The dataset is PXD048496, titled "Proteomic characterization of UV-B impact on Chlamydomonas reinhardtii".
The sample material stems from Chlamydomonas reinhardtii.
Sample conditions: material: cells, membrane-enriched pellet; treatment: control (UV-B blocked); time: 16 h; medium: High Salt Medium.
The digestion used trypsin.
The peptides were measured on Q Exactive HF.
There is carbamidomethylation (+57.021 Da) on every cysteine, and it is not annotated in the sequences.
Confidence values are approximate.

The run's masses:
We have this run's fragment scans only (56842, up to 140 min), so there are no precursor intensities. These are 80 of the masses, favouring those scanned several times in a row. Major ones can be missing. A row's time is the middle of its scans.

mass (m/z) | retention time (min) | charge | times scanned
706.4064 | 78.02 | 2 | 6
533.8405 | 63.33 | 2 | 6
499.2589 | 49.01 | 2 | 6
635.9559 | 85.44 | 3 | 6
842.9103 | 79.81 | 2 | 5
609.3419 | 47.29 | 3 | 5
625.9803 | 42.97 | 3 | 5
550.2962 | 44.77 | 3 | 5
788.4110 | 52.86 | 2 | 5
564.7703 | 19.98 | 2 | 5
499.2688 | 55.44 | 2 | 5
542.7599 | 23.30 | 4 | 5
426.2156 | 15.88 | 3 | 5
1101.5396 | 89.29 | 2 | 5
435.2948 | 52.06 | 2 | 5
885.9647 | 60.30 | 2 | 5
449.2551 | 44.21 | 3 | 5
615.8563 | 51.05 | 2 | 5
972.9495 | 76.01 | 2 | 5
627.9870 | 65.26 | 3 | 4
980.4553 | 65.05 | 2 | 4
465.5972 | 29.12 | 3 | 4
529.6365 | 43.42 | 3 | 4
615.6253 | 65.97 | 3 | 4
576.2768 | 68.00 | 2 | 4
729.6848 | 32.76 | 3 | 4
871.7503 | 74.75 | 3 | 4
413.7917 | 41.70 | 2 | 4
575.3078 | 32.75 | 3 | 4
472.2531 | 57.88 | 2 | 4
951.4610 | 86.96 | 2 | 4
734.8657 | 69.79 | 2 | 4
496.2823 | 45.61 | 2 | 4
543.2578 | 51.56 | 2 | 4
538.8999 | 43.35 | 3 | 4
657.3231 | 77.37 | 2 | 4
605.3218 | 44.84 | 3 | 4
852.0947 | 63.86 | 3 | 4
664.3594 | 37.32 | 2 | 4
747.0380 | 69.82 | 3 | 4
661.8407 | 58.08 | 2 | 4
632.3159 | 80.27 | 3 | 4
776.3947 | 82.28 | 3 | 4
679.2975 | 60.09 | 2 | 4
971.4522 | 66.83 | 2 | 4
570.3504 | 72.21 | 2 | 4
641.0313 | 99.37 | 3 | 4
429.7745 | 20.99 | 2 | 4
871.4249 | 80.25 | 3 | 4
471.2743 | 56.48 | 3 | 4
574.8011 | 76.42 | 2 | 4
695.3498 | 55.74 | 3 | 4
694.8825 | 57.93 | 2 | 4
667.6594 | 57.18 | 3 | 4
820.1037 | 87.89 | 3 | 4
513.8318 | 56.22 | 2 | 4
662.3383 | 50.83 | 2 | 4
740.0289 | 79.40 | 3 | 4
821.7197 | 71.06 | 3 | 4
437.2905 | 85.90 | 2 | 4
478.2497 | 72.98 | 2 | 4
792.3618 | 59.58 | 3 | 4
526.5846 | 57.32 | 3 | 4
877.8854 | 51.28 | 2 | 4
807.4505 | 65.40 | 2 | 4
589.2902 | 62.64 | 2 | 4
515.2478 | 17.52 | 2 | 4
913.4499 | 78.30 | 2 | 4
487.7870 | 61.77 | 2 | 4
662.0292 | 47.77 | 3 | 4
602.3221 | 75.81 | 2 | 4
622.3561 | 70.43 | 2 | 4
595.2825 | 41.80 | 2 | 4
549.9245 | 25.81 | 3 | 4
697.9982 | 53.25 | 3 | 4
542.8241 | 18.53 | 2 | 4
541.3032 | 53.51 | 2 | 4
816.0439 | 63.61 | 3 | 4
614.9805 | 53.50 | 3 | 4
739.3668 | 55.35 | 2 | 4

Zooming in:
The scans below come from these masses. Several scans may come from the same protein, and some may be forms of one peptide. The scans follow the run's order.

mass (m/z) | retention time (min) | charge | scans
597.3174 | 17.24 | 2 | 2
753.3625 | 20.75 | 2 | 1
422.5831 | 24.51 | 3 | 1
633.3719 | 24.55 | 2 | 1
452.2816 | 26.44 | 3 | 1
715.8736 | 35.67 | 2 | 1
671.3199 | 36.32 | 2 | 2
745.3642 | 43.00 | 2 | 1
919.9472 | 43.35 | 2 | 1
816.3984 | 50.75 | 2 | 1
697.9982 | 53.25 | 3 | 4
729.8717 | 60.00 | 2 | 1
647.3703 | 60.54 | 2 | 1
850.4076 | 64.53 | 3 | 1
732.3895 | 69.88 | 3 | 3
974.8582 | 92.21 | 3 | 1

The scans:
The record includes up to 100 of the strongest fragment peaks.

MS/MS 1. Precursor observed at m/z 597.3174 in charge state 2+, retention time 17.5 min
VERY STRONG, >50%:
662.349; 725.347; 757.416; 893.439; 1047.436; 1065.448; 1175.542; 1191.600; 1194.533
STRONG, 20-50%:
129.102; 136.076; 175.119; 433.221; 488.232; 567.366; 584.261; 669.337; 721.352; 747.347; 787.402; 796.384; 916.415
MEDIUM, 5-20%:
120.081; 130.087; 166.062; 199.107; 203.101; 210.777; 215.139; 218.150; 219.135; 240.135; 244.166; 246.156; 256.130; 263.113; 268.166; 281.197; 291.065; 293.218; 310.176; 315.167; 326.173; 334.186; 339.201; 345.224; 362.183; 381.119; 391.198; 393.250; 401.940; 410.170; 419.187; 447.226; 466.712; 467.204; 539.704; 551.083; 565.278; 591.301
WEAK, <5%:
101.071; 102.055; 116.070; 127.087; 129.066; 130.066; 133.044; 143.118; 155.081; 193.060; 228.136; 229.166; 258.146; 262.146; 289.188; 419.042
Candidate peptides:
#1 (fo)-HPVAVPASYPK (35%)
#2 none of these (65%)
Fragment annotation: 244.166 y2, 662.349 y6, 166.062 b1, 263.113 b2, 362.183 b3, 433.221 b4, 787.402 b8, 129.102 y1-18, 130.087 y1-17, 334.186 a3, 136.076 immonium Y

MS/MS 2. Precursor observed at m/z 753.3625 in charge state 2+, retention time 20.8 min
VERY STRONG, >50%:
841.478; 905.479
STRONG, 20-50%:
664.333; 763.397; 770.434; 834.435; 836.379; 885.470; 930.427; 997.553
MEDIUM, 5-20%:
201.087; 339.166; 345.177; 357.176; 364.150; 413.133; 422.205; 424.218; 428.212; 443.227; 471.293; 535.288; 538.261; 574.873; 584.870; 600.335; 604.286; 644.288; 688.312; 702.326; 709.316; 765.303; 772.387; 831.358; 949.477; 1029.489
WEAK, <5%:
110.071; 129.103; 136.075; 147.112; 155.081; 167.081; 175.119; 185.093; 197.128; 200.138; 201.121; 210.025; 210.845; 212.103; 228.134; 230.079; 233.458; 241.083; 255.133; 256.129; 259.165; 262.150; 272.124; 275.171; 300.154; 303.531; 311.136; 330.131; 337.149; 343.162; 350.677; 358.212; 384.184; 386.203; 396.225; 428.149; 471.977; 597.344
Candidate peptides:
#1 AEEDGVAAVEIM(ox)AGK (99%)
Fragment annotation: 147.112 y1, 275.171 y3, 422.205 y4, 535.288 y5, 664.333 y6, 763.397 y7, 834.435 y8, 905.479 y9, 201.087 b2, 330.131 b3, 129.103 y1-18, 471.293 y5-64, 600.335 y6-64, 770.434 y8-64, 841.478 y9-64, 228.134 internal GVA, 272.124 internal DGV, 300.154 internal AVE, 343.162 internal DGVA

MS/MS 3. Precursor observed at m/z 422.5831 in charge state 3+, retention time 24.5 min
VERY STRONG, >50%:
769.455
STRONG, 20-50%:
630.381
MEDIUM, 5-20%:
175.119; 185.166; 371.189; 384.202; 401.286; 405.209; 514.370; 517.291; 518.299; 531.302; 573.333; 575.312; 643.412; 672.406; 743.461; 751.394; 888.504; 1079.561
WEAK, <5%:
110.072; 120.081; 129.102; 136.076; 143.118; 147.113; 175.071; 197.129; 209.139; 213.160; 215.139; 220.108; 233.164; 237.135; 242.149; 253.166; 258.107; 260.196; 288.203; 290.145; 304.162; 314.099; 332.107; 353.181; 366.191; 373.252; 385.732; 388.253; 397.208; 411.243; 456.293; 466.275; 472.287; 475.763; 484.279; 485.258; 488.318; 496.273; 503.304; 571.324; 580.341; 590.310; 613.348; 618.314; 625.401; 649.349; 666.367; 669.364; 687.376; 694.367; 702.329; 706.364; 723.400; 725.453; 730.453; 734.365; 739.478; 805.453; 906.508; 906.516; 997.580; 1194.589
Candidate peptides:
#1 IFVHPVAEVVR (99%)
Fragment annotation: 175.119 y1, 373.252 y3, 573.333 y5, 672.406 y6, 769.455 y7, 906.516 y8, 503.304 y9^2, 484.279 y4-18, 888.504 y8-18, 233.164 a2, 384.202 internal FVH, 397.208 internal PVAE, 496.273 internal PVAEV, 110.072 immonium H, 120.081 immonium F
Likely co-fragmented peptide: LRFNYGITER [z=3] - 304.162 y2, 405.209 y3, 531.302 b4, 575.312 y5, 694.367 b5

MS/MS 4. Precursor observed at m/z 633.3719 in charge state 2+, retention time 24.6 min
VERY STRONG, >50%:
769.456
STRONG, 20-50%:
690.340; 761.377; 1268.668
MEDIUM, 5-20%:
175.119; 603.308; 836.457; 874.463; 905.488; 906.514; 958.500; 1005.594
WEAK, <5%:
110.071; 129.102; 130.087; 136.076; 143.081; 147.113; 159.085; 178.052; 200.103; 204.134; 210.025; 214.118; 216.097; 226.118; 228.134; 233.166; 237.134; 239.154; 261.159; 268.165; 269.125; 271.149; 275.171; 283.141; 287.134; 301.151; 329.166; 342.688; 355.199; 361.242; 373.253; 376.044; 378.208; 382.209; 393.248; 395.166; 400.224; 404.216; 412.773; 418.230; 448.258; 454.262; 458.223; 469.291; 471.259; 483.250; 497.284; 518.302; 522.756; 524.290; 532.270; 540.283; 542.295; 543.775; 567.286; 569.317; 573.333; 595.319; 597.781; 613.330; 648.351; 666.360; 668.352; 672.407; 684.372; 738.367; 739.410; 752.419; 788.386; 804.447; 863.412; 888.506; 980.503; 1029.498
The same neutral mass as scan 3, in a different charge state and at about the same time. The peaks in common include scan 3's y1, y3, y5, y6, y7 and y8.
Candidate peptides:
#1 IFVHPVAEVVR (99%)
Fragment annotation: 175.119 y1, 373.253 y3, 573.333 y5, 672.407 y6, 769.456 y7, 906.514 y8, 1005.594 y9, 261.159 b2, 497.284 b4, 752.419 y7-17, 888.506 y8-18, 233.166 a2, 469.291 a4, 268.165 internal PVA, 110.071 immonium H
Likely co-fragmented peptide: AAATGVAAAAGSQLASAQEAGK [z=3] - 143.081 b2, 147.113 y1, 204.134 y2, 214.118 b3, 275.171 y3, 404.216 y4, 471.259 b6, 532.270 y5, 542.295 b7, 603.308 y6, 613.330 b8, 684.372 b9, 690.340 y7, 761.377 y8, 874.463 y9

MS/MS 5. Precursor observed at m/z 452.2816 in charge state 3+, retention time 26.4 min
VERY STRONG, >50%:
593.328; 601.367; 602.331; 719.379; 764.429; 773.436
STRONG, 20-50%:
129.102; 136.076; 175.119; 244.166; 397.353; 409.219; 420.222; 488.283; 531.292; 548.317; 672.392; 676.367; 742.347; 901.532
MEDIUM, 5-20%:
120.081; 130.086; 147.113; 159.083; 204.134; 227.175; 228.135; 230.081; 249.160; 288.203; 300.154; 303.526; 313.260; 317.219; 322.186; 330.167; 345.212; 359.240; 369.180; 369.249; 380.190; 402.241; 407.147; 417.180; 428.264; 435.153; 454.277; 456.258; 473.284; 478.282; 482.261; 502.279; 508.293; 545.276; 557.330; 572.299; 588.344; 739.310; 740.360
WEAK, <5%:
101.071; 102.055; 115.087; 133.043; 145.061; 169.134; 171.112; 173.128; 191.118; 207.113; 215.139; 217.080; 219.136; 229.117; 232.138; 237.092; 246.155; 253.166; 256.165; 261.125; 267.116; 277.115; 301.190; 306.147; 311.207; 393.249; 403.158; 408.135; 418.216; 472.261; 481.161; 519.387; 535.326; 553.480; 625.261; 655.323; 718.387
Candidate peptides:
#1 LLINKTDLVTPK (99%)
Fragment annotation: 147.113 y1, 244.166 y2, 345.212 y3, 672.392 y6, 773.436 y7, 901.532 y8, 508.293 y9^2, 227.175 b2, 129.102 y1-18, 130.086 y1-17

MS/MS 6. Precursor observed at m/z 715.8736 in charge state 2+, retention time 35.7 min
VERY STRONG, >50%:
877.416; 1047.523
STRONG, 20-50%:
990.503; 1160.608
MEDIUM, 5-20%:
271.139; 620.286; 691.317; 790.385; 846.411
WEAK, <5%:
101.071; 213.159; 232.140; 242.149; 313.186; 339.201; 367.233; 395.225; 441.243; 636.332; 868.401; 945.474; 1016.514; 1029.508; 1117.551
Candidate peptides:
#1 AAQLGLSVACVEGR (99%)
Fragment annotation: 232.140 y2, 620.286 y5, 691.317 y6, 790.385 y7, 877.416 y8, 990.503 y9, 1047.523 y10, 1160.608 y11, 271.139 b3, 441.243 b5, 1029.508 y10-18, 242.149 internal QL, 313.186 internal AQL, 101.071 immonium Q

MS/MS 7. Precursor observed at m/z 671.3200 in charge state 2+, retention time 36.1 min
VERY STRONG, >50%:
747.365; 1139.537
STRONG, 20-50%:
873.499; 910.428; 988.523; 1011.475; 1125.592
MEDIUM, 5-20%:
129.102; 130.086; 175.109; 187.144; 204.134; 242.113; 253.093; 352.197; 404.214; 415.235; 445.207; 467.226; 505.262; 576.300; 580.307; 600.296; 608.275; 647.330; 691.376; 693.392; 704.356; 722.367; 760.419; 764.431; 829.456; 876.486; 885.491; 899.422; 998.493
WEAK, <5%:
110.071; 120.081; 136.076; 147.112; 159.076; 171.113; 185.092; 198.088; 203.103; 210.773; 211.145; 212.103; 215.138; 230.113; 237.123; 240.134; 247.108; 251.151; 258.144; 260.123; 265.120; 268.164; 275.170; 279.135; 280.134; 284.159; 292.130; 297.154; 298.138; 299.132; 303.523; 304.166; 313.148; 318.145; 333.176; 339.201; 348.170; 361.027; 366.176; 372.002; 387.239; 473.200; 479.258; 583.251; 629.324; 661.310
Candidate peptides:
#1 TTGATYFD(-h2o)DLQK (45%)
#2 TTGATYFDD(-h2o)LQK (45%)
The peaks do not settle the modification site.
Fragment annotation for the leading candidate: 147.112 y1, 275.170 y2, 600.296 y5, 747.365 y6, 910.428 y7, 1011.475 y8, 1139.537 y10, 203.103 b2, 260.123 b3, 129.102 y1-18, 130.086 y1-17, 258.144 y2-17, 185.092 b2-18, 242.113 b3-18, 313.148 b4-18, 175.109 a2, 159.076 internal TG, 212.103 internal TGA-18, 230.113 internal TGA, 237.123 internal TY-28, 247.108 internal TY-18, 265.120 internal TY, 473.200 internal FD(-h2o)DL, 120.081 immonium F, 136.076 immonium Y

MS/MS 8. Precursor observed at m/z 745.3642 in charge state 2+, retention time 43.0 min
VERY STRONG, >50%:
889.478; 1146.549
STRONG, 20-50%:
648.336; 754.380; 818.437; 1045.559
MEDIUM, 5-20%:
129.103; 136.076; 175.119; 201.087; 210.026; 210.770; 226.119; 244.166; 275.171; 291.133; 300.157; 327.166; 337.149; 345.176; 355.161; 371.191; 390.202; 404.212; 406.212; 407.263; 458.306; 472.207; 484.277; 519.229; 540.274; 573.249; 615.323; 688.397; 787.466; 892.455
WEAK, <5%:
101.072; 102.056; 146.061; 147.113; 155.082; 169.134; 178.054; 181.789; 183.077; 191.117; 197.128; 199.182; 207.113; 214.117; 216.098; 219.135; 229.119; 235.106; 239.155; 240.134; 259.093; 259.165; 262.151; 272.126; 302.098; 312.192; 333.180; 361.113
Relative to scan 2, the neutral mass is about 16.00 Da lighter. Recurring here: that scan's b2, y1 and y3. Moved by the same mass: scan 2's y4 to 406.212, y6 to 648.336, y8 to 818.437, y9 to 889.478.
Candidate peptides:
#1 AEEDGVAAVEIMAGK (99%)
Fragment annotation: 147.113 y1, 275.171 y3, 406.212 y4, 648.336 y6, 818.437 y8, 889.478 y9, 1045.559 y11, 201.087 b2, 129.103 y1-18, 183.077 b2-18, 300.157 internal AVE, 302.098 internal EDG, 371.191 internal AAVE, 102.056 immonium E

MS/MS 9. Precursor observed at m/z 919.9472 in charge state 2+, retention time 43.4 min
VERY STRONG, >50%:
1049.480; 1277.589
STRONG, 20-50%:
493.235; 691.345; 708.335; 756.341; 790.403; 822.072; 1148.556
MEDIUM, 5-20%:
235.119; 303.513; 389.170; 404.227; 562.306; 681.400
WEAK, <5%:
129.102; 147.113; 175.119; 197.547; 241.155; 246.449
Candidate peptides:
#1 (fo)-LVSPHEVEVAAADGSSSR (40%)
#2 none of these (60%)
Fragment annotation: 175.119 y1, 493.235 y5, 1049.480 y11, 1148.556 y12, 1277.589 y13, 241.155 b2, 562.306 b5, 691.345 b6, 790.403 b7, 235.119 internal PH

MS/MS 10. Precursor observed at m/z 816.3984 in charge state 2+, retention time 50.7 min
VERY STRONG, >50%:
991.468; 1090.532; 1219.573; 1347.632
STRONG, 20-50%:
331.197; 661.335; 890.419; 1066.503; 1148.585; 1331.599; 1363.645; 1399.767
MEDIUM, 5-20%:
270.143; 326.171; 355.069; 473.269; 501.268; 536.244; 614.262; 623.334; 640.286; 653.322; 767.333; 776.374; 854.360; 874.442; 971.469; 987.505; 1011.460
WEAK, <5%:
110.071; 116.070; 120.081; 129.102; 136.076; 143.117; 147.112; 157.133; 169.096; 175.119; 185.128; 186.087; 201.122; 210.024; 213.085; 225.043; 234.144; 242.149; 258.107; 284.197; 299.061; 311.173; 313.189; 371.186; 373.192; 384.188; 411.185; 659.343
Candidate peptides:
#1 (fo)-GALGGTCLNVGCIPSK (70%)
#2 none of these (30%)
Fragment annotation: 147.112 y1, 234.144 y2, 331.197 y3, 661.335 y6, 874.442 y8, 653.322 y12^2, 270.143 b3, 384.188 b5, 971.469 b10, 129.102 y1-18, 313.189 y3-18, 1011.460 b11-17, 242.149 a3

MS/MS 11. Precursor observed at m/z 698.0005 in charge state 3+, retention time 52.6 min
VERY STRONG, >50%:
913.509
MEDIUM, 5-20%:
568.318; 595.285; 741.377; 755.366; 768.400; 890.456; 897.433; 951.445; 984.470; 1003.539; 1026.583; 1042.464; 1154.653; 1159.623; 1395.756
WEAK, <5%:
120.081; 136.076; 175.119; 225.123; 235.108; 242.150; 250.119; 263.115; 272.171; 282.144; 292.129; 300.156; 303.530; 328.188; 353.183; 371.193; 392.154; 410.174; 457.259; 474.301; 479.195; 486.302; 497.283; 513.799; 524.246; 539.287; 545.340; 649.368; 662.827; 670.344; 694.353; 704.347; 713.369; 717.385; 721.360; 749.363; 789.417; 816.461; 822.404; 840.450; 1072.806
Candidate peptides:
#1 DADPEKVSEAVEQVAYADR (90%)
Fragment annotation: 175.119 y1, 524.246 y4, 595.285 y5, 694.353 y6, 822.404 y7, 951.445 y8, 755.366 b7, 1042.464 b10, 749.363 b14^2, 136.076 immonium Y

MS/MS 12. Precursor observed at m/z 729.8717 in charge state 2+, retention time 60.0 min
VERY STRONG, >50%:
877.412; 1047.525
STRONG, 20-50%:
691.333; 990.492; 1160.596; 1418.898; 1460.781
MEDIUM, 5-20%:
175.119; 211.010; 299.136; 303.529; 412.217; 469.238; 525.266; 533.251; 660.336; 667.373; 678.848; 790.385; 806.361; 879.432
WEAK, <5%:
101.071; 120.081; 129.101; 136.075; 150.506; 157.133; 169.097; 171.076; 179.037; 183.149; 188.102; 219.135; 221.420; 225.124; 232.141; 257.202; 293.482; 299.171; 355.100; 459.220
Against scan 6, the neutral mass is about 28.00 Da heavier. Shared peaks include scan 6's y2, y7, y8, y9, y10 and y11. Shifted by that mass: that scan's b3 to 299.136, b5 to 469.238.
Candidate peptides:
#1 (fo)-AAQLGLSVACVEGR (85%)
#2 none of these (15%)
Fragment annotation: 175.119 y1, 232.141 y2, 790.385 y7, 877.412 y8, 990.492 y9, 1047.525 y10, 1160.596 y11, 171.076 b2, 299.136 b3, 412.217 b4, 469.238 b5, 299.171 internal QLG, 101.071 immonium Q

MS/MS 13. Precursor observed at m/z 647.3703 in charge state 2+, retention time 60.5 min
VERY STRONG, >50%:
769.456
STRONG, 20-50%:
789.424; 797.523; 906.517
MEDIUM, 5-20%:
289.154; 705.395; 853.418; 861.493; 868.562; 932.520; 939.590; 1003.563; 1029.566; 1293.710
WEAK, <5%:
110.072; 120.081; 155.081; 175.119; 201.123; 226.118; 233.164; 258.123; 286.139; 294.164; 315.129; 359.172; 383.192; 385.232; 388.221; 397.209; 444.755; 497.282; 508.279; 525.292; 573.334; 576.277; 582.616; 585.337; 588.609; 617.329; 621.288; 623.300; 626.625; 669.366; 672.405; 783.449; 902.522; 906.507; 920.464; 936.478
Relative to scan 4, the neutral mass is about 28.00 Da heavier. Recurring here: that scan's y1, y5, y6, y7 and y8. Moved by the same mass: scan 4's b2 to 289.154.
Candidate peptides:
#1 (fo)-IFVHPVAEVVR (85%)
#2 none of these (15%)
Fragment annotation: 175.119 y1, 573.334 y5, 672.405 y6, 769.456 y7, 385.232 y7^2, 906.517 y8, 289.154 b2, 388.221 b3, 444.755 y8-18^2, 397.209 internal PVAE, 110.072 immonium H, 120.081 immonium F

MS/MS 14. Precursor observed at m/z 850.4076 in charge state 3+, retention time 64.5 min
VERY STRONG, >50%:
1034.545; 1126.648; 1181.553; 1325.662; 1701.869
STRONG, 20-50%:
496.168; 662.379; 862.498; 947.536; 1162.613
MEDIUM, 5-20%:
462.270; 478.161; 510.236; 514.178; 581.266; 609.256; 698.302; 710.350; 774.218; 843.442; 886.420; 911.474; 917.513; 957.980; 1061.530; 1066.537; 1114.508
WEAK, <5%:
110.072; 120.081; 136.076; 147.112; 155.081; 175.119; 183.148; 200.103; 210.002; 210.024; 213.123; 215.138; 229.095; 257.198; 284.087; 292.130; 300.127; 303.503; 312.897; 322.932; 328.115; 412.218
Candidate peptides:
#1 (pyro)-QGDETLAQVNNAYQGDSLTVISSR (90%)
Fragment annotation: 175.119 y1, 462.270 y4, 662.379 y6, 862.498 y8, 1034.545 y10, 1162.613 y11, 1325.662 y12, 284.087 b3, 514.178 b5, 698.302 b7, 496.168 b5-18, 609.256 b6-18, 200.103 internal AQ, 215.138 internal TL, 229.095 internal NN, 292.130 internal YQ, 300.127 internal NNA, 136.076 immonium Y

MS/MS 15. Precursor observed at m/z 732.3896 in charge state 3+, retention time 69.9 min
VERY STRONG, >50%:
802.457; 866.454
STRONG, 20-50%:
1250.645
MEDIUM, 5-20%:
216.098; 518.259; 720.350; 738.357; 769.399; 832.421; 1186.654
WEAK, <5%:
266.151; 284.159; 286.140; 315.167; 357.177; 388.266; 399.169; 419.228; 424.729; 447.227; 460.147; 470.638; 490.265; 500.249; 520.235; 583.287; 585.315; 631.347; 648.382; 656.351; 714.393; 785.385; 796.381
Candidate peptides:
#1 TNVPSVYAIGDLVPGPM(ox)LAHK (90%)
Fragment annotation: 769.399 y7, 866.454 y8, 1250.645 y12, 216.098 b2, 315.167 b3, 832.421 b8, 648.382 y6-64, 802.457 y8-64, 1186.654 y12-64, 266.151 internal VPS-18, 284.159 internal VPS, 286.140 internal IGD, 357.177 internal AIGD, 399.169 internal PGPM(ox), 518.259 internal PSVYA, 583.287 internal PGPM(ox)LA, 631.347 internal PSVYAI

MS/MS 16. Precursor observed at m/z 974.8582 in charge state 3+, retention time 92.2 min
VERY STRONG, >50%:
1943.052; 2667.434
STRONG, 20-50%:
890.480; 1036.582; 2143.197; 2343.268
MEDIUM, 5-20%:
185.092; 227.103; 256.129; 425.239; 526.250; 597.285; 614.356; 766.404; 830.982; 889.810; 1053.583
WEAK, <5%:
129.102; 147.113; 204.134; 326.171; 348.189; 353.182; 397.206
Candidate peptides:
#1 (ac)-AAAPEVAEAKPADDRLPVTVITGFLGSGK (40%)
#2 none of these (60%)
Fragment annotation: 147.113 y1, 204.134 y2, 348.189 y4, 766.404 y8, 1943.052 y19, 2667.434 y26, 185.092 b2, 256.129 b3, 353.182 b4, 129.102 y1-18, 227.103 internal PE, 326.171 internal PEV, 397.206 internal APEV, 526.250 internal PEVAE, 597.285 internal PEVAEA

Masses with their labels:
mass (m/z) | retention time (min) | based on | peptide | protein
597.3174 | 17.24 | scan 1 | (fo)-HPVAVPASYPK (only a guess) | CCR4-NOT transcription complex subunit 3 (A0A2K3DUR5), if the peptide is right
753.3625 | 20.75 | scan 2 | AEEDGVAAVEIM(ox)AGK | Dihydrolipoyl dehydrogenase (A8J1T4)
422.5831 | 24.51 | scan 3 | IFVHPVAEVVR | GLB1
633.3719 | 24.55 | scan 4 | IFVHPVAEVVR | GLB1
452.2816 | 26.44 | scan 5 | LLINKTDLVTPK | CobW C-terminal domain-containing protein (A0A2K3CSE2)
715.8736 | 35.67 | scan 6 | AAQLGLSVACVEGR | Dihydrolipoyl dehydrogenase (A8J1T4)
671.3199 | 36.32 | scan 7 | TTGATYFD(-h2o)DLQK (site uncertain) | PSAG
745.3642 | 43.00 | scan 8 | AEEDGVAAVEIMAGK | Dihydrolipoyl dehydrogenase (A8J1T4)
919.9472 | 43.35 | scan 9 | (fo)-LVSPHEVEVAAADGSSSR (only a guess) | Dihydrolipoyl dehydrogenase (A8J1T4), if the peptide is right
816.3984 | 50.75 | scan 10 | (fo)-GALGGTCLNVGCIPSK (uncertain) | Dihydrolipoyl dehydrogenase (A8J1T4), if the peptide is right
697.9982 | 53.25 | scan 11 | DADPEKVSEAVEQVAYADR | CobW C-terminal domain-containing protein (A0A2K3CSE2)
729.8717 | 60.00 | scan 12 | (fo)-AAQLGLSVACVEGR | Dihydrolipoyl dehydrogenase (A8J1T4)
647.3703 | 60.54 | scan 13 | (fo)-IFVHPVAEVVR | GLB1
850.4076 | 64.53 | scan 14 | (pyro)-QGDETLAQVNNAYQGDSLTVISSR | Uncharacterized protein (A0A2K3DWM2)
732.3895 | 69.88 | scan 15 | TNVPSVYAIGDLVPGPM(ox)LAHK | Dihydrolipoyl dehydrogenase (A8J1T4)
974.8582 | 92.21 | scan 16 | (ac)-AAAPEVAEAKPADDRLPVTVITGFLGSGK (only a guess) | CobW C-terminal domain-containing protein (A0A2K3CSE2), if the peptide is right

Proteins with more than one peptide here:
- Scans 2, 6, 8, 12 and 15: 3 peptides of Dihydrolipoyl dehydrogenase (CHLRE_18g749847v5, A8J1T4). These scans cover residues 56-69 and 338-373 of its 502 residues. Scans 9 and 10 may belong here too.
- Scans 5 and 11: 2 peptides of CobW C-terminal domain-containing protein (CHLRE_16g692901v5, A0A2K3CSE2). These scans cover residues 227-257 of its 518 residues. Scan 16 may belong here too.